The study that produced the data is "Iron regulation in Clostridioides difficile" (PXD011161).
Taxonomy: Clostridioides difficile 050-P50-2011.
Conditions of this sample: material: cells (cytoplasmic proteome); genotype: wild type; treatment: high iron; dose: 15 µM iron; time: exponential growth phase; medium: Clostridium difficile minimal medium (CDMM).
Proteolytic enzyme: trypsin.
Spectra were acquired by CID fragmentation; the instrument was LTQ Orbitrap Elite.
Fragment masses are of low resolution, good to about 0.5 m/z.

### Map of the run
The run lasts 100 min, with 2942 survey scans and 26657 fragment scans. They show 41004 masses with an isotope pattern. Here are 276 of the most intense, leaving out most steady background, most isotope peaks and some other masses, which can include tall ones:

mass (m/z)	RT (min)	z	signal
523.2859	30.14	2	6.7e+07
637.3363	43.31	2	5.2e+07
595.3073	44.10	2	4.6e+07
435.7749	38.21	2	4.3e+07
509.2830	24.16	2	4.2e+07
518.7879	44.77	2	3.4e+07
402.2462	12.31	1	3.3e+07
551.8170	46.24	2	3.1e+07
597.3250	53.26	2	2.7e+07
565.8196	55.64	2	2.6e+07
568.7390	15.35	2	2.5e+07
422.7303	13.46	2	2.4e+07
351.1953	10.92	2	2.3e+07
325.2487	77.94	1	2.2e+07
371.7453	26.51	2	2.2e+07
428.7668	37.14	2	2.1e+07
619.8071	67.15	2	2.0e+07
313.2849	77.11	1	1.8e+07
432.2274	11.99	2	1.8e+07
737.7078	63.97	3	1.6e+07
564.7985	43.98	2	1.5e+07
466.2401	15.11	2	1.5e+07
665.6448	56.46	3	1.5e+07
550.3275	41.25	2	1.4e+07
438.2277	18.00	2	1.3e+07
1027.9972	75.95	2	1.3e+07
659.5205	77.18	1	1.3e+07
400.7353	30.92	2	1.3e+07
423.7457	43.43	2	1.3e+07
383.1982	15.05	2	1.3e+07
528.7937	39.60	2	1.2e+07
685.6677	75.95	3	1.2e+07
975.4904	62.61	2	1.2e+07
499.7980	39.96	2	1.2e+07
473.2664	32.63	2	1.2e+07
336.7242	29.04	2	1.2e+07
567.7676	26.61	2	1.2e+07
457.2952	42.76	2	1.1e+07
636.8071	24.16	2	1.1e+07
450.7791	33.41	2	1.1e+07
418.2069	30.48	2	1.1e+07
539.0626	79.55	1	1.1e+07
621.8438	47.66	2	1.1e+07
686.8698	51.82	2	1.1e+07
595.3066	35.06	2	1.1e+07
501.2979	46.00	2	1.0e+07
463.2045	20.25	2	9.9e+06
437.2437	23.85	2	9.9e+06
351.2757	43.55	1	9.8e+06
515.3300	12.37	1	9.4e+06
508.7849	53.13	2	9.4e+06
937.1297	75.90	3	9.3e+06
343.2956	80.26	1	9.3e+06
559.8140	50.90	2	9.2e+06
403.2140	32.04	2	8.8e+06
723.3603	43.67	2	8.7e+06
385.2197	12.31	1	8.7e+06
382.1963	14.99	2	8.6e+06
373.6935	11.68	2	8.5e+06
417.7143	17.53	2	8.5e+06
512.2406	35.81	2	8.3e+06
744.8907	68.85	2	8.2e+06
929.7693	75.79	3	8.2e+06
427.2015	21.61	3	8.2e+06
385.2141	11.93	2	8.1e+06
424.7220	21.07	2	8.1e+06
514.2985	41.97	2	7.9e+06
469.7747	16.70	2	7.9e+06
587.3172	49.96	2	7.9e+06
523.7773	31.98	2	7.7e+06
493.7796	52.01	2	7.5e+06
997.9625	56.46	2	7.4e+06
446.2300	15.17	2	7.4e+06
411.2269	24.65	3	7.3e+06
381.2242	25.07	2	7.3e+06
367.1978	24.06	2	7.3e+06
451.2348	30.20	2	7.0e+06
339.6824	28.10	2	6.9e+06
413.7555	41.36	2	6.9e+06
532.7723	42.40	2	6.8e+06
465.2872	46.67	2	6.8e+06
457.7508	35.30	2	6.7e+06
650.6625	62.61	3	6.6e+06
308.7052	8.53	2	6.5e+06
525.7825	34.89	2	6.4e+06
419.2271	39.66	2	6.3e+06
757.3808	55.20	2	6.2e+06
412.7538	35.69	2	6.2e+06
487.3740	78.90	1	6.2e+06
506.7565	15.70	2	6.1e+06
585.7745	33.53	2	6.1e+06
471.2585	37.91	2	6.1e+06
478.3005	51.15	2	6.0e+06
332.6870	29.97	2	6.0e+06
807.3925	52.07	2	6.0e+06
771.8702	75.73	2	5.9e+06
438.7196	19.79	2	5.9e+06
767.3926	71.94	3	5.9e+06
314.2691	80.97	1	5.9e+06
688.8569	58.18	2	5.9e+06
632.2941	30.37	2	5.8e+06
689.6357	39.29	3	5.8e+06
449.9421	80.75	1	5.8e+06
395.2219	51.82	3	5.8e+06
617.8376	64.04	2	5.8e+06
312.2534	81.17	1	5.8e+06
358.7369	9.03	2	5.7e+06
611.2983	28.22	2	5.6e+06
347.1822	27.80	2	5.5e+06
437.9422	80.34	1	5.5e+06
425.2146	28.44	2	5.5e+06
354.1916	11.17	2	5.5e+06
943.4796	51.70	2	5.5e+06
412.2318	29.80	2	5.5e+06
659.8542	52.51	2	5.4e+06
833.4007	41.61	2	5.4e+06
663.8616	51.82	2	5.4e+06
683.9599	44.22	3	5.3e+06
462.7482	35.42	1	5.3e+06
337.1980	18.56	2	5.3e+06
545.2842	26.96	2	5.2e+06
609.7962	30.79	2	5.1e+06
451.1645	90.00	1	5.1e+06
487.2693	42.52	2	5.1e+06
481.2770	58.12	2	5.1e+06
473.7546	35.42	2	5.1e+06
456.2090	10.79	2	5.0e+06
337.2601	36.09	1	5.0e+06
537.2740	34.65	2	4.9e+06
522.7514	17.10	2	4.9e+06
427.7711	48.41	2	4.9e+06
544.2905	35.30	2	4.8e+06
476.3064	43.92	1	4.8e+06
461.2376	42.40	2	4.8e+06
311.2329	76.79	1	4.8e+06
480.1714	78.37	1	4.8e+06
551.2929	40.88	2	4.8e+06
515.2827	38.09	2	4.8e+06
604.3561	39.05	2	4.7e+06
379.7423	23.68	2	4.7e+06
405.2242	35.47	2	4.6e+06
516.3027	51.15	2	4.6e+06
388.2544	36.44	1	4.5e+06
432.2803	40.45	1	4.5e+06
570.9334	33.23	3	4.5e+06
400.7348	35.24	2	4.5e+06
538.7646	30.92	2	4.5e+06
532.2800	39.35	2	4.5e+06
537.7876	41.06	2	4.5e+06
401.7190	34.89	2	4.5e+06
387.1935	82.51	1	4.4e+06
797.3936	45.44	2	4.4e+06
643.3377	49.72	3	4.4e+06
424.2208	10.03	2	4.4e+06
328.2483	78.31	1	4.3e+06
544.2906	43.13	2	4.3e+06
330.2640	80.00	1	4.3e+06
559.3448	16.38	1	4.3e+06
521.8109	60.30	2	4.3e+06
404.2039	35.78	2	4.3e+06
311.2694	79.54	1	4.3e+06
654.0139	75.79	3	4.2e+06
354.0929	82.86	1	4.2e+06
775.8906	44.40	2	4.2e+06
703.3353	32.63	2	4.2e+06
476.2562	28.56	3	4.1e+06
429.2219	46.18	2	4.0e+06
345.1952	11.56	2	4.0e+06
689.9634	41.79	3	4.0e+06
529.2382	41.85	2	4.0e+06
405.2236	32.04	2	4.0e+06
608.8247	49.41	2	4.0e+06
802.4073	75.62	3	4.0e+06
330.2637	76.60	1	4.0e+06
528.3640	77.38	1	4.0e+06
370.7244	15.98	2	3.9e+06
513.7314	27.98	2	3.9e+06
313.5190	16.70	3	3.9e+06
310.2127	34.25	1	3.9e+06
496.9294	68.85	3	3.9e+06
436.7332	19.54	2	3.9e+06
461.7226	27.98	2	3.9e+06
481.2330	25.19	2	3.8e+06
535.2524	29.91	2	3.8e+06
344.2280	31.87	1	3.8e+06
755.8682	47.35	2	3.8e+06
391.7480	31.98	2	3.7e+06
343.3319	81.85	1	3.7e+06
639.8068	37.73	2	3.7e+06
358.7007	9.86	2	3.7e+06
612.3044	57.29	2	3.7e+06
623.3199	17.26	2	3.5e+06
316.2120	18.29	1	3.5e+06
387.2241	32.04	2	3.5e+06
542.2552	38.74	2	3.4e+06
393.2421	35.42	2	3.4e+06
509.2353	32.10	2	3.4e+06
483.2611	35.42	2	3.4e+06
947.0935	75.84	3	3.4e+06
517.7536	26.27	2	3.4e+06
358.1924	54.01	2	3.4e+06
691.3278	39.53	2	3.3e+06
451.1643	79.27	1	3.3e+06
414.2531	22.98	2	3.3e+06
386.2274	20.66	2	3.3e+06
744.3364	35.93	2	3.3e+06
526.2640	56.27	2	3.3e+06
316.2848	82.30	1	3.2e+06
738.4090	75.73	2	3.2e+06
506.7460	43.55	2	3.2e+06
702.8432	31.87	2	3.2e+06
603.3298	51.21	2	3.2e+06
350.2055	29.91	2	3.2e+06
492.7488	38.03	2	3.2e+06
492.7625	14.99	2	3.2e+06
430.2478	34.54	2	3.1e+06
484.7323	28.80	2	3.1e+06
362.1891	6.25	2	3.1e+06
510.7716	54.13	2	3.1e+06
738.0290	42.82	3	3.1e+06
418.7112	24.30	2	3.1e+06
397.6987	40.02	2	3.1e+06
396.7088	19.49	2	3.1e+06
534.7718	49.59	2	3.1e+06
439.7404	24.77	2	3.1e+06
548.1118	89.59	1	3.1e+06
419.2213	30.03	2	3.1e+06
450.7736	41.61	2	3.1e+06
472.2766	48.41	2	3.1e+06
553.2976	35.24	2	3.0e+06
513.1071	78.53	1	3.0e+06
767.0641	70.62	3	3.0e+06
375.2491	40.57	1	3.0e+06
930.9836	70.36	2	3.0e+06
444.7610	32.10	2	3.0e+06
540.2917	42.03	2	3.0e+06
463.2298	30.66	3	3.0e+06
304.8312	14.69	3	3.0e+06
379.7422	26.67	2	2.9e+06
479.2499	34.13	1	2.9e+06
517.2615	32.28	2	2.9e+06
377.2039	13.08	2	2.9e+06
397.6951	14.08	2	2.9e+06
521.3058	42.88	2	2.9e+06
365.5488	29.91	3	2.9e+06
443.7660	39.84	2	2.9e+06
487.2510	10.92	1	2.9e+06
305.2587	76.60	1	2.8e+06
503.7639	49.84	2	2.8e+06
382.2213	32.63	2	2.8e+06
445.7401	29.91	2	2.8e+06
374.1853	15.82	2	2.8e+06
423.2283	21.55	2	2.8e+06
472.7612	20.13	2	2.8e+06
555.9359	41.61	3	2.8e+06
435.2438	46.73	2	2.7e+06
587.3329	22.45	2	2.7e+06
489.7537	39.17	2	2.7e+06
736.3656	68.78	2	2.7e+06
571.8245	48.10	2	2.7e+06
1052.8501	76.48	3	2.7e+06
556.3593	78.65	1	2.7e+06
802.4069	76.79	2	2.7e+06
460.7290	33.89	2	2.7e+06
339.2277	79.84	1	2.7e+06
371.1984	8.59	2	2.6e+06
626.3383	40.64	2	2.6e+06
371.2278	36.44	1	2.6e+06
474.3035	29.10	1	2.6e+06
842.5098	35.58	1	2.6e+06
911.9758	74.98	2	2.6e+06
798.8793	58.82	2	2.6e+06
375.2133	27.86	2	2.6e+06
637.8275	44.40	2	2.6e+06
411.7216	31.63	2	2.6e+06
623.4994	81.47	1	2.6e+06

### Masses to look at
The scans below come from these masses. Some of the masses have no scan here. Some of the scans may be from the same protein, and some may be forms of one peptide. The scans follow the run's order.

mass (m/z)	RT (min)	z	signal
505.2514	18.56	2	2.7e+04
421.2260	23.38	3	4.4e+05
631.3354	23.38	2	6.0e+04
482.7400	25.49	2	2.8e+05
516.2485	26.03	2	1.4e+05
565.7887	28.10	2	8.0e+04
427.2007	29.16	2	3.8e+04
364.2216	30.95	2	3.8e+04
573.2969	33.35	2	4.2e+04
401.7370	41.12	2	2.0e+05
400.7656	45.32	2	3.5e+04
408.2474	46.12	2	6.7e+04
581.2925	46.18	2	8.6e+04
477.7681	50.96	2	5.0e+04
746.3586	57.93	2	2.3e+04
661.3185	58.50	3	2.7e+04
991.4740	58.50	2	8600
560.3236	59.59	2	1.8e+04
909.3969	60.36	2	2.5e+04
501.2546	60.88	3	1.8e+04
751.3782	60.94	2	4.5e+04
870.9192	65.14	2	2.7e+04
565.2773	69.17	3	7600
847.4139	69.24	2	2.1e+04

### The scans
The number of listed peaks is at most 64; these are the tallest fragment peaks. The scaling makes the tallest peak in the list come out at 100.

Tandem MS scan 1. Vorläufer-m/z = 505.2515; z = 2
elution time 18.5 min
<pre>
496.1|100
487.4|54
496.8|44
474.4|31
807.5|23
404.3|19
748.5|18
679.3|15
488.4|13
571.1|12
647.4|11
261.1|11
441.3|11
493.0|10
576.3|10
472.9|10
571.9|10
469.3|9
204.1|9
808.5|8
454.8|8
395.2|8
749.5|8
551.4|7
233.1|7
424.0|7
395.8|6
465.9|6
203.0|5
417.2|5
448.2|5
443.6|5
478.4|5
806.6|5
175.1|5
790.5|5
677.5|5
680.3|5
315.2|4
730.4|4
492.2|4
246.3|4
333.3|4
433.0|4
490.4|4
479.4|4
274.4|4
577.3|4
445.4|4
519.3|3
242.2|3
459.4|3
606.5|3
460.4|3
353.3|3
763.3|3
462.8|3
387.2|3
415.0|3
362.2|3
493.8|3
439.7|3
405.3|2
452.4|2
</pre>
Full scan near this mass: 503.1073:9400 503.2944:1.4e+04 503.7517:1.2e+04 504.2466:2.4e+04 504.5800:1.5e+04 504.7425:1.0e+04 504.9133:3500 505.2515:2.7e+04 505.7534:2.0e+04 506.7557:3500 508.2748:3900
Peak assignments:
204.1  y(2)
333.3  y(3)
404.3  y(4)
551.4  y(5)
679.3  y(6)
807.5  y(7)
454.8  y(8)²⁺
606.5  b(5)
677.5  b(6)
315.2  y(3)-H2O
387.2  y(4)-NH3
790.5  y(7)-NH3
441.3  b(4)-H2O
175.1  a(2)
496.1  p-H2O²⁺
405.3  y(4) M+1
680.3  y(6) M+1
808.5  y(7) M+1
Interpretation: TTQQFAEGK
Reliability: firm, 99%
Protein: UDP-N-acetylmuramoyl-L-alanyl-D-glutamate--2,6-diaminopimelate ligase (murE, Q182Z8)

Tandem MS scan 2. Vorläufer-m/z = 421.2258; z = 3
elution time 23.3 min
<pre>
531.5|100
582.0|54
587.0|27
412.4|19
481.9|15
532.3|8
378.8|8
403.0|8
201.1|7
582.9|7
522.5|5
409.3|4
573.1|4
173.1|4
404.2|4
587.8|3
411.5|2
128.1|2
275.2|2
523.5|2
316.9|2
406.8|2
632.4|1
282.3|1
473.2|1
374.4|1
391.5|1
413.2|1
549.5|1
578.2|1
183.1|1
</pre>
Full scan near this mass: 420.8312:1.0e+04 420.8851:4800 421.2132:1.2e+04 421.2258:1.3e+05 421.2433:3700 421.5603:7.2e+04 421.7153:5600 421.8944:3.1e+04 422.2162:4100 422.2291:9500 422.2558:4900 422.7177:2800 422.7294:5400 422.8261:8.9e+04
Peak assignments:
481.9  y(8)²⁺
531.5  y(9)²⁺
582.0  y(10)²⁺
201.1  b(2)
173.1  a(2)
Interpretation: VTVNTDEEKVK
Reliability: firm, 99%
Protein: Sodium/glutamate symporter (SAMEA3375112_00015, A0A9X8RFB1)

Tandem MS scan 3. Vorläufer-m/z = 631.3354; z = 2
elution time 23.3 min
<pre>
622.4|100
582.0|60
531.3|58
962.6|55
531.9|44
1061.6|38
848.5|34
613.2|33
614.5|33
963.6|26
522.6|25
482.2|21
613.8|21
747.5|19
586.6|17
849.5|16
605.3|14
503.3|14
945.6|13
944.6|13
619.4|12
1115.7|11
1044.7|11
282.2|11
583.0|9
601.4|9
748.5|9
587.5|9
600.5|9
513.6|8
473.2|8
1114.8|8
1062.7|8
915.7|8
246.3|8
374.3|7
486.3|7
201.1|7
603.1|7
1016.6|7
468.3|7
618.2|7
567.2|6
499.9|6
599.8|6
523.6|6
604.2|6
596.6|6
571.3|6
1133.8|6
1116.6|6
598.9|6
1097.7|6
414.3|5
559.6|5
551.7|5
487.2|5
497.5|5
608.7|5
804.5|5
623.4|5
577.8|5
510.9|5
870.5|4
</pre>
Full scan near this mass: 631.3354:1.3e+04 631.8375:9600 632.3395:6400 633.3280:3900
Same neutral mass as scan 2, in a different charge state and at about the same time. Recurring here: that scan's b(2), y(9)²⁺ and y(10)²⁺.
Peak assignments:
246.3  y(2)
374.3  y(3)
503.3  y(4)
747.5  y(6)
848.5  y(7)
962.6  y(8)
1061.6  y(9)
531.3  y(9)²⁺
582.0  y(10)²⁺
201.1  b(2)
414.3  b(4)
1016.6  b(9)
1115.7  b(10)
486.3  y(4)-NH3
944.6  y(8)-H2O
1044.7  y(9)-NH3
522.6  y(9)-H2O²⁺
282.2  b(3)-H2O
870.5  b(8)-H2O
1097.7  b(10)-H2O
622.4  p-H2O²⁺
748.5  y(6) M+1
849.5  y(7) M+1
963.6  y(8) M+1
1062.7  y(9) M+1
1116.6  b(10) M+1
Interpretation: VTVNTDEEKVK
Reliability: firm, 99%
Protein: Sodium/glutamate symporter (SAMEA3375112_00015, A0A9X8RFB1)

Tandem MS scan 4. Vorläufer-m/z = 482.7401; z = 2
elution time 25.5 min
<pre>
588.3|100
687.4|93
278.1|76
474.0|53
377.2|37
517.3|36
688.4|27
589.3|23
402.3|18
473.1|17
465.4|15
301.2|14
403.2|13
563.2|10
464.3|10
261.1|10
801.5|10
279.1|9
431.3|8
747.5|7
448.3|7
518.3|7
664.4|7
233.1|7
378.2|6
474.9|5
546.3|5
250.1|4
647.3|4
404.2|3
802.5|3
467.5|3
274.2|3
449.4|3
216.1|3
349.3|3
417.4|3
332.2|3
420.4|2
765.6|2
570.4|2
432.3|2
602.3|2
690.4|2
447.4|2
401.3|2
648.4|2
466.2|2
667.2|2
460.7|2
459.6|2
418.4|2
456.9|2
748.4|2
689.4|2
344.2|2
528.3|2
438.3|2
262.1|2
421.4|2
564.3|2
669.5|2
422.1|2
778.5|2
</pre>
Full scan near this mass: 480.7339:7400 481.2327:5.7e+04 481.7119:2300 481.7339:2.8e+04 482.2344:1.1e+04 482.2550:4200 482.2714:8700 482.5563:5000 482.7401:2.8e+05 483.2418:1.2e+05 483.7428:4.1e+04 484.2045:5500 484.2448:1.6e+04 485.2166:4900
Peak assignments:
301.2  y(3)
402.3  y(4)
517.3  y(5)
588.3  y(6)
687.4  y(7)
801.5  y(8)
401.3  y(8)²⁺
278.1  b(2)
377.2  b(3)
448.3  b(4)
563.2  b(5)
664.4  b(6)
570.4  y(6)-H2O
261.1  b(2)-NH3
431.3  b(4)-NH3
546.3  b(5)-NH3
647.3  b(6)-NH3
250.1  a(2)
349.3  a(3)
474.0  p-H2O²⁺
378.2  b(3) M+1
432.3  b(4)-NH3 M+1
449.4  b(4) M+1
518.3  y(5) M+1
564.3  b(5) M+1
589.3  y(6) M+1
688.4  y(7) M+1
802.5  y(8) M+1
Interpretation: YNVADTPGK
Reliability: firm, 99%
Protein: L-2-amino-thiazoline-4-carboxylic acid hydrolase (KRQ00_001502, A0A9P3YQM8)

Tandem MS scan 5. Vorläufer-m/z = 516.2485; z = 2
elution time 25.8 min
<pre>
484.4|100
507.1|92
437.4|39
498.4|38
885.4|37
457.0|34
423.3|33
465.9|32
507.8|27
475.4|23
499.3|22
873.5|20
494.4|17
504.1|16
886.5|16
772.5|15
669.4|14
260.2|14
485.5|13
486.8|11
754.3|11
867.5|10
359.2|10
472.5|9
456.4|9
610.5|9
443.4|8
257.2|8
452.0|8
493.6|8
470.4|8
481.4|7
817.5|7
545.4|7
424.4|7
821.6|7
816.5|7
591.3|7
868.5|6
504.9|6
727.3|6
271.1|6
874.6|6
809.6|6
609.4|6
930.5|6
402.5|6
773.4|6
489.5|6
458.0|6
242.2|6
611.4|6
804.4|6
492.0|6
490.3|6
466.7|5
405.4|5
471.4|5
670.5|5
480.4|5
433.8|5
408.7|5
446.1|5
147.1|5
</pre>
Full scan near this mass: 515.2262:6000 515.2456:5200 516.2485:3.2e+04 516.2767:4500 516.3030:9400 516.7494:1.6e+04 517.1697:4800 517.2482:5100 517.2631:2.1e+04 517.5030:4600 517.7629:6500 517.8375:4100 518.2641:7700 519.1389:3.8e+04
Peak assignments:
147.1  y(1)
260.2  y(2)
423.3  y(3)
669.4  y(5)
816.5  y(6)
873.5  y(7)
437.4  y(7)²⁺
930.5  y(8)
465.9  y(8)²⁺
609.4  b(6)
772.5  b(7)
885.4  b(8)
242.2  y(2)-H2O
405.4  y(3)-H2O
591.3  b(6)-H2O
754.3  b(7)-H2O
507.1  p-H2O²⁺
424.4  y(3) M+1
670.5  y(5) M+1
773.4  b(7) M+1
874.6  y(7) M+1
886.5  b(8) M+1
Interpretation: TGGM(ox)M(ox)VYIK
Reliability: firm, 99%
Protein: Putative amino acid permease (steT, A0A031W9F6)

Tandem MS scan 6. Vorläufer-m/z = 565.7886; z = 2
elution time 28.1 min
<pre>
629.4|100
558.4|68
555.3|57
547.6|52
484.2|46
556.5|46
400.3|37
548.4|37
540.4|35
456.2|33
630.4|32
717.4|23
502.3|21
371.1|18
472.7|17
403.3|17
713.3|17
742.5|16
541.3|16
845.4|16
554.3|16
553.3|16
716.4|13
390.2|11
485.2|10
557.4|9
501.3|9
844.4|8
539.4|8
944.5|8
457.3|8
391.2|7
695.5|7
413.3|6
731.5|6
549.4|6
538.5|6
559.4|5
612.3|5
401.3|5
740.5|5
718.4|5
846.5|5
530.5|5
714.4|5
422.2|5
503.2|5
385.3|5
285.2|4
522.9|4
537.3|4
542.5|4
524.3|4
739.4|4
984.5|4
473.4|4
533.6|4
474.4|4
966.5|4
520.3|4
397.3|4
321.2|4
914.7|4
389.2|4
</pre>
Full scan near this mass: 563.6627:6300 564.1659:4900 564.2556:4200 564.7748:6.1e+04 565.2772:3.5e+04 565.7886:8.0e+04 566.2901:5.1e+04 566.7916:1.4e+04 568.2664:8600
Peak assignments:
400.3  y(4)
501.3  y(5)
558.4  y(6)
629.4  y(7)
742.5  y(8)
389.2  b(4)
502.3  b(5)
731.5  b(8)
285.2  y(3)-H2O
371.1  b(4)-H2O
484.2  b(5)-H2O
555.3  b(6)-H2O
713.3  b(8)-H2O
966.5  b(11)-H2O
401.3  y(4) M+1
485.2  b(5)-H2O M+1
503.2  b(5) M+1
559.4  y(6) M+1
714.4  b(8)-H2O M+1
Interpretation: ESGDIAGTPGVK
Reliability: firm, 99%
Protein: Phosphate propanoyltransferase (CD630_26830, Q183B8)

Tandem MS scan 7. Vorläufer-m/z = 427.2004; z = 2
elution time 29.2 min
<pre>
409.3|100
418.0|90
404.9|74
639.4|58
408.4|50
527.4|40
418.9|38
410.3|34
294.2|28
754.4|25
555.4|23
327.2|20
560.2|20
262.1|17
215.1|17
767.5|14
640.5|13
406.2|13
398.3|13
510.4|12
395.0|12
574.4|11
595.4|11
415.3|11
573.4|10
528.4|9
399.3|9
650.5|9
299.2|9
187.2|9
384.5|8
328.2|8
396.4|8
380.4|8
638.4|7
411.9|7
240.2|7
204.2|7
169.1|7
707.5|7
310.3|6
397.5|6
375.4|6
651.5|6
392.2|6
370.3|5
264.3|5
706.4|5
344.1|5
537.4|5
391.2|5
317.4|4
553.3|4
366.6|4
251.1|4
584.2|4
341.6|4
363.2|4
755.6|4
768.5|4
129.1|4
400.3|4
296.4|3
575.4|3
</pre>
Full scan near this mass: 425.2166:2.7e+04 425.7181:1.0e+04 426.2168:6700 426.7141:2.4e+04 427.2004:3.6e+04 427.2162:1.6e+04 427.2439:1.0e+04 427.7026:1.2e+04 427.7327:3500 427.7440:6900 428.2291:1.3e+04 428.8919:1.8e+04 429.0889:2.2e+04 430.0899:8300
Peak assignments:
294.2  y(2)
409.3  y(3)
510.4  y(4)
639.4  y(5)
754.4  y(6)
215.1  b(2)
344.1  b(3)
560.2  b(5)
707.5  b(6)
129.1  y(1)-H2O
391.2  y(3)-H2O
392.2  y(3)-NH3
327.2  b(3)-NH3
187.2  a(2)
418.0  p-H2O²⁺
410.3  y(3) M+1
640.5  y(5) M+1
755.6  y(6) M+1
Interpretation: VDETDFK
Reliability: firm, 99%
Protein: UDP-N-acetylmuramoyl-L-alanyl-D-glutamate--2,6-diaminopimelate ligase (murE, Q182Z8)

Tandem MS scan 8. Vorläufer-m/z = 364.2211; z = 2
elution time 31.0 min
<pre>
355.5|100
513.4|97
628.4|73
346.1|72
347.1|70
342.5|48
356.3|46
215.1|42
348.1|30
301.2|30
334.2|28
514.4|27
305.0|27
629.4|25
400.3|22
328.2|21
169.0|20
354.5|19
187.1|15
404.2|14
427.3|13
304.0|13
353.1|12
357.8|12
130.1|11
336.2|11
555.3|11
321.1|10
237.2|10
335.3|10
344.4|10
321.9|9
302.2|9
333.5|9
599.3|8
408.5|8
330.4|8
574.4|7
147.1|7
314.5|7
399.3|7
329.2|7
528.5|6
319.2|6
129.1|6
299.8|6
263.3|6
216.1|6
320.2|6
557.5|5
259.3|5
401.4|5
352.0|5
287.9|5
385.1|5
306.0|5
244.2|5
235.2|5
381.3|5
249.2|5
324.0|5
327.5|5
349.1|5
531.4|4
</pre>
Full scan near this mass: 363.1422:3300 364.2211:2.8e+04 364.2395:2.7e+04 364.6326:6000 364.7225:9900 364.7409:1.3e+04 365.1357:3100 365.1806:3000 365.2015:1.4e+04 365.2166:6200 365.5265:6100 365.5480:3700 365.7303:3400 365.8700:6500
Peak assignments:
147.1  y(1)
244.2  y(2)
301.2  y(3)
400.3  y(4)
513.4  y(5)
628.4  y(6)
215.1  b(2)
328.2  b(3)
427.3  b(4)
129.1  y(1)-H2O
130.1  y(1)-NH3
187.1  a(2)
399.3  a(4)
355.5  p-H2O²⁺
401.4  y(4) M+1
514.4  y(5) M+1
629.4  y(6) M+1
Interpretation: VDLVGPK
Reliability: firm, 99%
Protein: Phosphate propanoyltransferase (CD630_26830, Q183B8)

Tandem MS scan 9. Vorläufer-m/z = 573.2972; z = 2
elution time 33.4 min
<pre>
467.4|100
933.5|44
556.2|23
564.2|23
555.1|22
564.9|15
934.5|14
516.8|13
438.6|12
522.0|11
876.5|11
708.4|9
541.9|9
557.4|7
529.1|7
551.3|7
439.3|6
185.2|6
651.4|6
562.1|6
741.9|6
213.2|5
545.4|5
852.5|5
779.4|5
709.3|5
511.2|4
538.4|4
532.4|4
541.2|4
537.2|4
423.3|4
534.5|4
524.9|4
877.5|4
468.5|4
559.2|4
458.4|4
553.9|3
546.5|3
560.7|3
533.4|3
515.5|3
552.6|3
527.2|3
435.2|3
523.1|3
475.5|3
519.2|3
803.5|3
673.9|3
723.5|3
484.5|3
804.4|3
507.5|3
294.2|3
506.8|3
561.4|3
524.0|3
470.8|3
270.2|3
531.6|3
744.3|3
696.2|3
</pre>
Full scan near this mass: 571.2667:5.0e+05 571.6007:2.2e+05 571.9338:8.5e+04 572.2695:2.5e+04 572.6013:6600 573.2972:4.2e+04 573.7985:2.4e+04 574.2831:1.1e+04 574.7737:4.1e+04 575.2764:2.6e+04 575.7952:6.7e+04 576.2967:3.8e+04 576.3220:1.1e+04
Peak assignments:
294.2  y(2)
423.3  y(3)
651.4  y(5)
708.4  y(6)
779.4  y(7)
876.5  y(8)
438.6  y(8)²⁺
933.5  y(9)
467.4  y(9)²⁺
516.8  y(10)²⁺
213.2  b(2)
270.2  b(3)
723.5  b(8)
852.5  b(9)
185.2  a(2)
564.2  p-H2O²⁺
709.3  y(6) M+1
877.5  y(8) M+1
934.5  y(9) M+1
Interpretation: LVGPAGEVEM(ox)K
Reliability: firm, 99%
Protein: Phosphate propanoyltransferase (CD630_26830, Q183B8)

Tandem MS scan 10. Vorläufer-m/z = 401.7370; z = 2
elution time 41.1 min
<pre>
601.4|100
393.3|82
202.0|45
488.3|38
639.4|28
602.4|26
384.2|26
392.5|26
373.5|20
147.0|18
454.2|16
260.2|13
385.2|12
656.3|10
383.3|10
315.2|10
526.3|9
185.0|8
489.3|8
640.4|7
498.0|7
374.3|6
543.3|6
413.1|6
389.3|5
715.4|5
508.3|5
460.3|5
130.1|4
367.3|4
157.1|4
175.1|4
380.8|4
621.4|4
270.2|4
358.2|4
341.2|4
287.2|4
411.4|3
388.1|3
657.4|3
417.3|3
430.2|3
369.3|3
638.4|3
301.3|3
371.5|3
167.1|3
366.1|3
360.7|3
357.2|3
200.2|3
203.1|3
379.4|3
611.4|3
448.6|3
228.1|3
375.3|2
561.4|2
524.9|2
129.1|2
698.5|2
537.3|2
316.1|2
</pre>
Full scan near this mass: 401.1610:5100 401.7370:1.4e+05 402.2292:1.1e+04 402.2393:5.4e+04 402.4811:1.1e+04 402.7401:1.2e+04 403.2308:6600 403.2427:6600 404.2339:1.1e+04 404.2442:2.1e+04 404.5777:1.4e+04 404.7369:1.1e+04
Peak assignments:
147.0  y(1)
260.2  y(2)
373.5  y(3)
488.3  y(4)
601.4  y(5)
715.4  y(6)
202.0  b(2)
315.2  b(3)
430.2  b(4)
543.3  b(5)
656.3  b(6)
129.1  y(1)-H2O
130.1  y(1)-NH3
185.0  b(2)-NH3
526.3  b(5)-NH3
638.4  b(6)-H2O
639.4  b(6)-NH3
287.2  a(3)
392.5  p-H2O²⁺
374.3  y(3) M+1
489.3  y(4) M+1
602.4  y(5) M+1
640.4  b(6)-NH3 M+1
657.4  b(6) M+1
Interpretation: SNIDILK
Reliability: firm, 99%
Protein: Tellurium resistance protein (SAMEA1402366_00076, A0AB74QY65)

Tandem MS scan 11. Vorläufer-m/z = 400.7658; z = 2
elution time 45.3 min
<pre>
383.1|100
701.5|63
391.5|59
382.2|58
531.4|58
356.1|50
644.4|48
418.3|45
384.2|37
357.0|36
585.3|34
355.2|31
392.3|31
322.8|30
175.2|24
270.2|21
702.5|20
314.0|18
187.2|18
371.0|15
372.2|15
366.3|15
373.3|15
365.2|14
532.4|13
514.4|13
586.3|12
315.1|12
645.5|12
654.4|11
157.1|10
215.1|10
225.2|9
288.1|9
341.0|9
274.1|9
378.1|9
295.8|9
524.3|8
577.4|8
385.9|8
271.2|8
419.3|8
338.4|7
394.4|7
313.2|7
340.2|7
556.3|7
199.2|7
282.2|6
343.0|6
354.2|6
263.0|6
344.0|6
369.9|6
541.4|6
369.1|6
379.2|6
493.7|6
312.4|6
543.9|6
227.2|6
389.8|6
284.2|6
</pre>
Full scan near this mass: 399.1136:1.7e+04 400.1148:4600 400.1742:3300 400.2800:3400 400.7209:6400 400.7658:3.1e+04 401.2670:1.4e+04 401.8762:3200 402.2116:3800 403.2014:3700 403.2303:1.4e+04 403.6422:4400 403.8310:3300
Peak assignments:
418.3  y(4)
531.4  y(5)
644.4  y(6)
322.8  y(6)²⁺
701.5  y(7)
157.1  b(2)
270.2  b(3)
541.4  b(6)
654.4  b(7)
365.2  b(4)-H2O
391.5  p-H2O²⁺
419.3  y(4) M+1
532.4  y(5) M+1
645.5  y(6) M+1
702.5  y(7) M+1
Interpretation: VGLIGTIK
Reliability: firm, 99%
Protein: UDP-N-acetylmuramoyl-L-alanyl-D-glutamate--2,6-diaminopimelate ligase (murE, Q182Z8)

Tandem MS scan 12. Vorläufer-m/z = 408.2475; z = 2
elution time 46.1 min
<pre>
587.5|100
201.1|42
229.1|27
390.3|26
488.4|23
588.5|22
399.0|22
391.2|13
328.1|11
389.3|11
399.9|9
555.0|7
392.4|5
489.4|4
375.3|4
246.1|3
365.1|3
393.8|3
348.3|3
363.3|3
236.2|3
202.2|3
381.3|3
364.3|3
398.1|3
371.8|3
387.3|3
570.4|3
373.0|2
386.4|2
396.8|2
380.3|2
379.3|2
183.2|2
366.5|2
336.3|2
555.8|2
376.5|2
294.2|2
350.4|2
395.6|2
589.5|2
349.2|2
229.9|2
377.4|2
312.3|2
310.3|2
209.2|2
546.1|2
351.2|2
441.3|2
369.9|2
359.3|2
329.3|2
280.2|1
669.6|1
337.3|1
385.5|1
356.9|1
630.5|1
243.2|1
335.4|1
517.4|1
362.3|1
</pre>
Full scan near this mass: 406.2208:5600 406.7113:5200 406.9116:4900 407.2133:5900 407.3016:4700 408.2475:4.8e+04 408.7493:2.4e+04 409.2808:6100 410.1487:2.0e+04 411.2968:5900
Peak assignments:
246.1  y(2)
375.3  y(3)
488.4  y(4)
587.5  y(5)
229.1  b(2)
328.1  b(3)
201.1  a(2)
399.0  p-H2O²⁺
489.4  y(4) M+1
588.5  y(5) M+1
Interpretation: DIVLEVK
Reliability: firm, 99%
Protein: DNA topoisomerase 3 (topB2, A0AB74Q9D0)

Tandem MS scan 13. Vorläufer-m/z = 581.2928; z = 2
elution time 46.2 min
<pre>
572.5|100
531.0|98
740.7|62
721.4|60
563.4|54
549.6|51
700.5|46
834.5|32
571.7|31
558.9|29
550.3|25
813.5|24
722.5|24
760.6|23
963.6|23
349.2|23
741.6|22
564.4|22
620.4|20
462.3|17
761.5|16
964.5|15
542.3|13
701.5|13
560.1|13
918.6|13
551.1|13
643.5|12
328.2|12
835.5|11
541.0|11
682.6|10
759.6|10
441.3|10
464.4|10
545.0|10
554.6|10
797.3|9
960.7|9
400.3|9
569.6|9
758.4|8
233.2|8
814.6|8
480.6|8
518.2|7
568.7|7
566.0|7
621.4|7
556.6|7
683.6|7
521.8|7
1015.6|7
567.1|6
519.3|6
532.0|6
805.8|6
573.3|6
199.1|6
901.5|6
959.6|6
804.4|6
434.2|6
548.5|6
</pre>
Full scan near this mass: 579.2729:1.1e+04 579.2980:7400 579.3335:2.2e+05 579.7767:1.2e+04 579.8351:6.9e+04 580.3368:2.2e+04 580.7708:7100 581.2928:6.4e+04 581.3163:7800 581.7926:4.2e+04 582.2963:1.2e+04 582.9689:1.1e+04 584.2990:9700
Peak assignments:
462.3  y(3)
620.4  y(5)
721.4  y(6)
834.5  y(7)
963.6  y(8)
531.0  y(9)²⁺
199.1  b(2)
328.2  b(3)
441.3  b(4)
542.3  b(5)
700.5  b(7)
1015.6  b(9)
572.5  p-H2O²⁺
621.4  y(5) M+1
701.5  b(7) M+1
722.5  y(6) M+1
835.5  y(7) M+1
964.5  y(8) M+1
Interpretation: TPELTASWEK
Reliability: firm, 99%
Protein: DNA topoisomerase 3 (topB2, A0AB74Q9D0)

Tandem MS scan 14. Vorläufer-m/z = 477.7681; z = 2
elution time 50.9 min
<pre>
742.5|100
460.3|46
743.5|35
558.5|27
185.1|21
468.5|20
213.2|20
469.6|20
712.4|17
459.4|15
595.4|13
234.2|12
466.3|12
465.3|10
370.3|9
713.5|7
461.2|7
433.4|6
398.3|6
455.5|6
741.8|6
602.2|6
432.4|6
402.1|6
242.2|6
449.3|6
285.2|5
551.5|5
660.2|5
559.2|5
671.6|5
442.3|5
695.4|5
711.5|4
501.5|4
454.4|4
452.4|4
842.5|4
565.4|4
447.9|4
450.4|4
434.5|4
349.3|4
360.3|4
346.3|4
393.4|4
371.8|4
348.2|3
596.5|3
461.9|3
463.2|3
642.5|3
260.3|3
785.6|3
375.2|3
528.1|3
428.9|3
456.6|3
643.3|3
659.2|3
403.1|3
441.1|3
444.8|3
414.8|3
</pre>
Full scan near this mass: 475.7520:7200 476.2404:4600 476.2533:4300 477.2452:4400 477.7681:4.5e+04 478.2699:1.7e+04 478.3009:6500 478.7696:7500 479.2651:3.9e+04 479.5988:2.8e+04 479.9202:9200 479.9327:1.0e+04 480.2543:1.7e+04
Peak assignments:
260.3  y(2)
375.2  y(3)
432.4  y(4)
595.4  y(5)
742.5  y(6)
213.2  b(2)
360.3  b(3)
695.4  b(6)
185.1  a(2)
596.5  y(5) M+1
743.5  y(6) M+1
Interpretation: VIFYGDIK
Reliability: firm, 98%
Protein: Tellurium resistance protein (SAMEA1402366_00076, A0AB74QY65)

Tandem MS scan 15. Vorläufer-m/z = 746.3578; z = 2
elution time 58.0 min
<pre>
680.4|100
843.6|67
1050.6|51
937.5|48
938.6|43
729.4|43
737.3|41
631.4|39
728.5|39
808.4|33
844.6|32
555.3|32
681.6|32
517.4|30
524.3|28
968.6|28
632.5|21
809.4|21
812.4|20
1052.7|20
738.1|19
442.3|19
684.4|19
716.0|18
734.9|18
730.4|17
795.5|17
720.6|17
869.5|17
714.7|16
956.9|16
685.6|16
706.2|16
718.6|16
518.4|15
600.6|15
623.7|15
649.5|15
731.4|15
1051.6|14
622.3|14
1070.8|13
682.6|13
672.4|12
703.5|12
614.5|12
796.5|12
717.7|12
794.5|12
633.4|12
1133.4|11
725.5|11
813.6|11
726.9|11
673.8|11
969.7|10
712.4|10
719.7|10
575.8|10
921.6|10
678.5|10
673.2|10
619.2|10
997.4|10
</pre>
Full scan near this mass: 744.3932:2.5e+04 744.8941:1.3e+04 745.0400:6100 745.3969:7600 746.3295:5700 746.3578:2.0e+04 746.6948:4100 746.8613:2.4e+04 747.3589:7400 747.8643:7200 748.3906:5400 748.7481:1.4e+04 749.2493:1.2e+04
Peak assignments:
517.4  y(5)
680.4  y(6)
843.6  y(7)
1070.8  y(9)
600.6  y(10)²⁺
649.5  b(5)
812.4  b(6)
631.4  b(5)-H2O
737.3  p-H2O²⁺
681.6  y(6) M+1
813.6  b(6) M+1
844.6  y(7) M+1
Interpretation: EYENLYYSAIAR
Reliability: firm, 99%
Protein: DNA topoisomerase 3 (topB2, A0AB74Q9D0)

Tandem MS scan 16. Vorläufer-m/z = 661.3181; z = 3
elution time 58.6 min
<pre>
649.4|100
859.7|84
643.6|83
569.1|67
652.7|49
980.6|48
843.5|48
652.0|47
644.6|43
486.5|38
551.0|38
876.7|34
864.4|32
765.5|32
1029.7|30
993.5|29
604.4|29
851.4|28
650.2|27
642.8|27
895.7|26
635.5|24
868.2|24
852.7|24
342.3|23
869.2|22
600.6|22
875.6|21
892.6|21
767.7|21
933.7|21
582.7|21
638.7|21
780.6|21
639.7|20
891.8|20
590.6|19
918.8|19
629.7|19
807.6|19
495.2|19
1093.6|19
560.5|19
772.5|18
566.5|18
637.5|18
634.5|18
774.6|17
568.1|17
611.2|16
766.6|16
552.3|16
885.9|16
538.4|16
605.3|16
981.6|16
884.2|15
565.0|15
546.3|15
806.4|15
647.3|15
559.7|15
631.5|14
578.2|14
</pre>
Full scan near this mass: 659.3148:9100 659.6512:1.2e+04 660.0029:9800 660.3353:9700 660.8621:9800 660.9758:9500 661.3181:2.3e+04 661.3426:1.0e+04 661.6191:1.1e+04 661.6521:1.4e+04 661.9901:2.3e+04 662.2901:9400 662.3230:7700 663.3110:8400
Peak assignments:
774.6  y(7)
875.6  y(8)
765.5  b(6)
864.4  b(7)
993.5  b(8)
918.8  b(16)²⁺
495.2  y(9)²⁺ or a(4)
766.6  b(6) M+1
Interpretation: VFEM(ox)ELVENTDENGVLK
Reliability: good, 90%
Protein: L-2-amino-thiazoline-4-carboxylic acid hydrolase (KRQ00_001502, A0A9P3YQM8)

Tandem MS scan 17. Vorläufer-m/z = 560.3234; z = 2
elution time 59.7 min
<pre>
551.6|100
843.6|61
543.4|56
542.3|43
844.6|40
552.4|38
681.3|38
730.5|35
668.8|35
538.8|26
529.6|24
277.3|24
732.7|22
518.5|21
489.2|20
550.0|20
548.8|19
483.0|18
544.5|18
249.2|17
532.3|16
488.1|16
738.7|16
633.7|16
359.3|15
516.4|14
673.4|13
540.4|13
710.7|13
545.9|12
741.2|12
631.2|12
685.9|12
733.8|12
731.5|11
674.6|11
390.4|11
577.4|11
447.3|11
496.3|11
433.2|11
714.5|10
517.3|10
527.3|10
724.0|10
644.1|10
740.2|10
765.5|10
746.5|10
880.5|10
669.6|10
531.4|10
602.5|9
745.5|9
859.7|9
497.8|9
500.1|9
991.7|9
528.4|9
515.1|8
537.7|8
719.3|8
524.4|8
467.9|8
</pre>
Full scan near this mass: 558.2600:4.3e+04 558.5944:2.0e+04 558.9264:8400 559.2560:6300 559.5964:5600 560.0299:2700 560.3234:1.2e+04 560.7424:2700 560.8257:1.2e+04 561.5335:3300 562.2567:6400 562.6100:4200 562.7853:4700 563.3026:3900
Peak assignments:
602.5  y(5)
673.4  y(6)
730.5  y(7)
843.6  y(8)
277.3  b(2)
390.4  b(3)
447.3  b(4)
518.5  b(5)
746.5  b(7)
859.7  b(8)
551.6  p-H2O²⁺
731.5  y(7) M+1
844.6  y(8) M+1
Interpretation: IYIGALDINK
Reliability: firm, 99%
Protein: Tellurium resistance protein (SAMEA1402366_00076, A0AB74QY65)

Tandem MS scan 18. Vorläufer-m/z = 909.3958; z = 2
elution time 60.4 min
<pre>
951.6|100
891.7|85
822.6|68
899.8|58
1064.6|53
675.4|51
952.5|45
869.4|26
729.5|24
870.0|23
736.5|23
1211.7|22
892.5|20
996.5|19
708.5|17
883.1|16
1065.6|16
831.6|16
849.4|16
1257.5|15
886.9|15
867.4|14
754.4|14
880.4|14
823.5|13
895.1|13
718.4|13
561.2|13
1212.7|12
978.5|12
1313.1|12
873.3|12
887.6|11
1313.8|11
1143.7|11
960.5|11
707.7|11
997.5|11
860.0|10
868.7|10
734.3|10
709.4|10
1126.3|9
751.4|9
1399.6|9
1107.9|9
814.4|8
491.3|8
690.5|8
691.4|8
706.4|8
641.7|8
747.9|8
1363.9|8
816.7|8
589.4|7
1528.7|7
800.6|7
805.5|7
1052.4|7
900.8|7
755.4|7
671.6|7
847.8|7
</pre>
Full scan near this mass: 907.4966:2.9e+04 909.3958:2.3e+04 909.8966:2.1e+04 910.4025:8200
Peak assignments:
561.2  y(5)
675.4  y(6)
822.6  y(7)
951.6  y(8)
1064.6  y(9)
1211.7  y(10)
1399.6  y(12)
754.4  b(7)
867.4  b(8)
996.5  b(9)
1143.7  b(10)
1257.5  b(11)
1528.7  b(14)
805.5  y(7)-NH3
589.4  b(6)-H2O
849.4  b(8)-H2O
978.5  b(9)-H2O
755.4  b(7) M+1
823.5  y(7) M+1
952.5  y(8) M+1
997.5  b(9) M+1
1065.6  y(9) M+1
1212.7  y(10) M+1
Interpretation: DSESSTFIEFNGDVDR
Reliability: firm, 99%
Protein: Tellurium resistance protein (SAMEA1402366_00076, A0AB74QY65)

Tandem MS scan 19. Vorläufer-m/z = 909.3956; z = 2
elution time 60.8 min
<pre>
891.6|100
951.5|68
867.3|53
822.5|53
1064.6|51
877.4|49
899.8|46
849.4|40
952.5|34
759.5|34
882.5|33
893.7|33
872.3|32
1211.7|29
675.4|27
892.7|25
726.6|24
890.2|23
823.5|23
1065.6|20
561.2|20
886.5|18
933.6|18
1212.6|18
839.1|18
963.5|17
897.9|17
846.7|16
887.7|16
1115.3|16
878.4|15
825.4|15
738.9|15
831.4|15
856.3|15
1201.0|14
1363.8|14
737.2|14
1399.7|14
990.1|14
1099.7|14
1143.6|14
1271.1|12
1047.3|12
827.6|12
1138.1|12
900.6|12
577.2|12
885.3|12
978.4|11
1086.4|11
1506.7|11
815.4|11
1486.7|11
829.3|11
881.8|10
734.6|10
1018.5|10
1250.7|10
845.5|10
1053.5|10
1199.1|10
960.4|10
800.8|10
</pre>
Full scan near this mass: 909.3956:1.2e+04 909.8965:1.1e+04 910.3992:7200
The same precursor as scan 18 and at about the same time. Recurring here: scan 18's b(10), y(5), y(6), y(7), y(8), y(9), y(10) and y(12).
Peak assignments:
561.2  y(5)
675.4  y(6)
822.5  y(7)
951.5  y(8)
1064.6  y(9)
1211.7  y(10)
1399.7  y(12)
1486.7  y(13)
867.3  b(8)
1143.6  b(10)
849.4  b(8)-H2O
978.4  b(9)-H2O
823.5  y(7) M+1
952.5  y(8) M+1
1065.6  y(9) M+1
1212.6  y(10) M+1
Interpretation: DSESSTFIEFNGDVDR
Reliability: firm, 99%
Protein: Tellurium resistance protein (SAMEA1402366_00076, A0AB74QY65)

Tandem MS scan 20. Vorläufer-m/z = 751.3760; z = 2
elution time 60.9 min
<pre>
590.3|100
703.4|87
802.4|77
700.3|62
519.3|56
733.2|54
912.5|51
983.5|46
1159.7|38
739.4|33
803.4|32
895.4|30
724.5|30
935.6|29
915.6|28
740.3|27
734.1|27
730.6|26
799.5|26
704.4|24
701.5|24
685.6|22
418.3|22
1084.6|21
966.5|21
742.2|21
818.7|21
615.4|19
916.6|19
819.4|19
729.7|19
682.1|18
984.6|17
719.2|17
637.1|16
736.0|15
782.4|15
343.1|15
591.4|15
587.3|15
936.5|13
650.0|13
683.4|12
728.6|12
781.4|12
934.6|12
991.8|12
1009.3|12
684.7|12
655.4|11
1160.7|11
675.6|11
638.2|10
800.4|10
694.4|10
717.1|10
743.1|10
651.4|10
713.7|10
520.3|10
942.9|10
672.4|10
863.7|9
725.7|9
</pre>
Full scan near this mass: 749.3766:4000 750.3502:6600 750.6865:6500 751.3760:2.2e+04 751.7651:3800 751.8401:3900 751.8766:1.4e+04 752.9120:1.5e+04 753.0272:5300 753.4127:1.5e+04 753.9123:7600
Peak assignments:
418.3  y(4)
519.3  y(5)
590.3  y(6)
703.4  y(7)
802.4  y(8)
915.6  y(9)
1159.7  y(11)
694.4  y(13)²⁺
343.1  b(3)
587.3  b(5)
700.3  b(6)
799.5  b(7)
912.5  b(8)
983.5  b(9)
1084.6  b(10)
781.4  b(7)-H2O
782.4  b(7)-NH3
966.5  b(9)-NH3
672.4  a(6)
520.3  y(5) M+1
591.4  y(6) M+1
701.5  b(6) M+1
704.4  y(7) M+1
800.4  b(7) M+1
803.4  y(8) M+1
916.6  y(9) M+1
984.6  b(9) M+1
1160.7  y(11) M+1
Interpretation: NDIDEIVIATDAGR
Reliability: firm, 99%
Protein: DNA topoisomerase 3 (topB2, A0AB74Q9D0)

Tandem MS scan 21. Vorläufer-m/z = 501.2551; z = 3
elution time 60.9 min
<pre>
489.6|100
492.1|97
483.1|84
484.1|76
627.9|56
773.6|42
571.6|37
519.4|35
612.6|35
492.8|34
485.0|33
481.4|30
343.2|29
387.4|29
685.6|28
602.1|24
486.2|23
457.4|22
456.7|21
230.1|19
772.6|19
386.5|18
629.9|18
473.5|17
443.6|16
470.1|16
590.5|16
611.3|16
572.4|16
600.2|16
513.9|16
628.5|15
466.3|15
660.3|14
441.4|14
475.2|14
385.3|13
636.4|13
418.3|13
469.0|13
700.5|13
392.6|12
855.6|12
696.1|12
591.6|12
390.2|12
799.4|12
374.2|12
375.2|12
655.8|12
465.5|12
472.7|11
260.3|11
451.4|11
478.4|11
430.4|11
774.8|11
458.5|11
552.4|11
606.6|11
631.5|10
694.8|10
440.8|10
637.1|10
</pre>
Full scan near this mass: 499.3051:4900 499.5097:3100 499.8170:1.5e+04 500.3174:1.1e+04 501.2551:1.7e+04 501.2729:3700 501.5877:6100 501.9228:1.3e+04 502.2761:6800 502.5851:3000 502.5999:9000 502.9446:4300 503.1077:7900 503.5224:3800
Same neutral mass as scan 20, in a different charge state and at about the same time. Recurring here: that scan's b(3), b(7), y(4), y(5) and y(6).
Peak assignments:
418.3  y(4)
519.4  y(5)
590.5  y(6)
230.1  b(2)
343.2  b(3)
799.4  b(7)
456.7  b(8)²⁺
492.1  b(9)²⁺
Interpretation: NDIDEIVIATDAGR
Reliability: firm, 99%
Protein: DNA topoisomerase 3 (topB2, A0AB74Q9D0)

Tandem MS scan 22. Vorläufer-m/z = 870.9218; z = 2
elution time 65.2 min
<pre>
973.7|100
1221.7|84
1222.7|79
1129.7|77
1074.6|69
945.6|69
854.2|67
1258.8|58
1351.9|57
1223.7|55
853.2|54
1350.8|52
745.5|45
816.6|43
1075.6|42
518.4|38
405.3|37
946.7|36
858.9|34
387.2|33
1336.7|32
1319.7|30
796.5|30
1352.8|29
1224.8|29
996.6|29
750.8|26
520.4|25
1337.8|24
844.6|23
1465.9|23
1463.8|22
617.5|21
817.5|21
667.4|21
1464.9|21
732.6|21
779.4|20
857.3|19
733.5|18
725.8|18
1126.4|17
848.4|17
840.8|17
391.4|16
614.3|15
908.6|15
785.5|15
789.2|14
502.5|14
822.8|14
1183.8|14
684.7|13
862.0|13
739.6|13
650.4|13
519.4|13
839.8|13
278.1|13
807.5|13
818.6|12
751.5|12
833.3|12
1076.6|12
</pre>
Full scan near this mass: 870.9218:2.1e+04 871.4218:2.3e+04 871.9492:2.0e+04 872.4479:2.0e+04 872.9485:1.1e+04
Peak assignments:
405.3  y(3)
518.4  y(4)
745.5  y(6)
816.6  y(7)
945.6  y(8)
1074.6  y(9)
1221.7  y(10)
1350.8  y(11)
1463.8  y(12)
732.6  y(12)²⁺
278.1  b(2)
391.4  b(3)
520.4  b(4)
667.4  b(5)
796.5  b(6)
996.6  b(8)
1336.7  b(11)
1465.9  b(12)
502.5  b(4)-H2O
650.4  b(5)-NH3
779.4  b(6)-NH3
1319.7  b(11)-NH3
862.0  p-H2O²⁺
519.4  y(4) M+1
817.5  y(7) M+1
946.7  y(8) M+1
1075.6  y(9) M+1
1222.7  y(10) M+1
1337.8  b(11) M+1
1464.9  y(12) M+1
Interpretation: YNIEFEEANIIEEK
Reliability: firm, 99%
Protein: Tellurium resistance protein (SAMEA1402366_00076, A0AB74QY65)

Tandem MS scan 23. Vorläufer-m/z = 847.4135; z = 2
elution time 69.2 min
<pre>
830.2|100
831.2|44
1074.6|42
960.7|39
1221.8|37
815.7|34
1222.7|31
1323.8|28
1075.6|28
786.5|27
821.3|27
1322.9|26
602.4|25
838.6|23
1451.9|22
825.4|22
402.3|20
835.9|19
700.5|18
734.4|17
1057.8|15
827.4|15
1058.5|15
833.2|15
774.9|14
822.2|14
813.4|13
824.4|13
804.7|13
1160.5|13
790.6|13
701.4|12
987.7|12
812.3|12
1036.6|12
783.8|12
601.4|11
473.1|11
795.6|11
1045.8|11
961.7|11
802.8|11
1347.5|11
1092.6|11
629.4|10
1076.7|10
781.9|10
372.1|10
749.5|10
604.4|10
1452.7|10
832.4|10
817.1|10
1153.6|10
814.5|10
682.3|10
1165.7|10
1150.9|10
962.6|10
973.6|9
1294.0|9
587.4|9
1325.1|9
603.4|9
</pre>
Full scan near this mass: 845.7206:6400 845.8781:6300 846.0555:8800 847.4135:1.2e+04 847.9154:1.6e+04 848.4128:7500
Peak assignments:
402.3  y(4)
749.5  y(7)
960.7  y(9)
1074.6  y(10)
1221.8  y(11)
1322.9  y(12)
1451.9  y(13)
790.6  y(14)²⁺
372.1  b(3)
734.4  b(6)
1092.6  b(9)
602.4  y(6) or b(5)-H2O
838.6  p-H2O²⁺
961.7  y(9) M+1
1222.7  y(11) M+1
1452.7  y(13) M+1
Interpretation: NQETFNNPFAEALAK
Reliability: firm, 98%
Protein: DNA topoisomerase 3 (topB2, A0AB74Q9D0)

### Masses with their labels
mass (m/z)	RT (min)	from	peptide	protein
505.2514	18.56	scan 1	TTQQFAEGK	murE
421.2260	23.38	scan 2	VTVNTDEEKVK	Sodium/glutamate symporter (A0A9X8RFB1)
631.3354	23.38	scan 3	VTVNTDEEKVK	Sodium/glutamate symporter (A0A9X8RFB1)
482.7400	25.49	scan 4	YNVADTPGK	L-2-amino-thiazoline-4-carboxylic acid hydrolase (A0A9P3YQM8)
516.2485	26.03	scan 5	TGGM(ox)M(ox)VYIK	steT
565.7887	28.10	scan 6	ESGDIAGTPGVK	Phosphate propanoyltransferase (Q183B8)
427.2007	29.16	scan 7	VDETDFK	murE
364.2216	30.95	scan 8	VDLVGPK	Phosphate propanoyltransferase (Q183B8)
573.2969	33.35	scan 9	LVGPAGEVEM(ox)K	Phosphate propanoyltransferase (Q183B8)
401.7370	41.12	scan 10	SNIDILK	Tellurium resistance protein (A0AB74QY65)
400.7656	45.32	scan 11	VGLIGTIK	murE
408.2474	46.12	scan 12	DIVLEVK	topB2
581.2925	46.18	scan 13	TPELTASWEK	topB2
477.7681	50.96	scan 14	VIFYGDIK	Tellurium resistance protein (A0AB74QY65)
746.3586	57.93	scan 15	EYENLYYSAIAR	topB2
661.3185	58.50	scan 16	VFEM(ox)ELVENTDENGVLK	L-2-amino-thiazoline-4-carboxylic acid hydrolase (A0A9P3YQM8)
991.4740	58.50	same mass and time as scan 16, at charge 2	VFEM(ox)ELVENTDENGVLK	L-2-amino-thiazoline-4-carboxylic acid hydrolase (A0A9P3YQM8)
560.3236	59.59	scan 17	IYIGALDINK	Tellurium resistance protein (A0AB74QY65)
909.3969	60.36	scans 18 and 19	DSESSTFIEFNGDVDR	Tellurium resistance protein (A0AB74QY65)
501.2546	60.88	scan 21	NDIDEIVIATDAGR	topB2
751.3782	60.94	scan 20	NDIDEIVIATDAGR	topB2
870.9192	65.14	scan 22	YNIEFEEANIIEEK	Tellurium resistance protein (A0AB74QY65)
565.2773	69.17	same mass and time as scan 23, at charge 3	NQETFNNPFAEALAK	topB2
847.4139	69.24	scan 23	NQETFNNPFAEALAK	topB2

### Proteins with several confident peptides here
- Scans 1, 7 and 11: 3 peptides of UDP-N-acetylmuramoyl-L-alanyl-D-glutamate--2,6-diaminopimelate ligase (murE, Q182Z8). These scans cover residues 131-138, 187-193 and 360-368 of its 484 residues.
- Scans 4 and 16: 2 peptides of L-2-amino-thiazoline-4-carboxylic acid hydrolase (KRQ00_001502, A0A9P3YQM8). These scans cover residues 59-67 and 80-96 of its 159 residues.
- Scans 6, 8 and 9: 3 peptides of Phosphate propanoyltransferase (CD630_26830, Q183B8). These scans cover residues 47-53 and 89-111 of its 189 residues.
- Scans 10, 14, 17, 18, 19 and 22: 5 peptides of Tellurium resistance protein (SAMEA1402366_00076, A0AB74QY65). These scans cover residues 140-149, 155-162, 188-194, 198-211 and 325-340 of its 520 residues.
- Scans 12, 13, 15, 20, 21 and 23: 5 peptides of DNA topoisomerase 3 (topB2, A0AB74Q9D0). These scans cover residues 95-108, 152-163, 536-545, 570-576 and 688-702 of its 706 residues.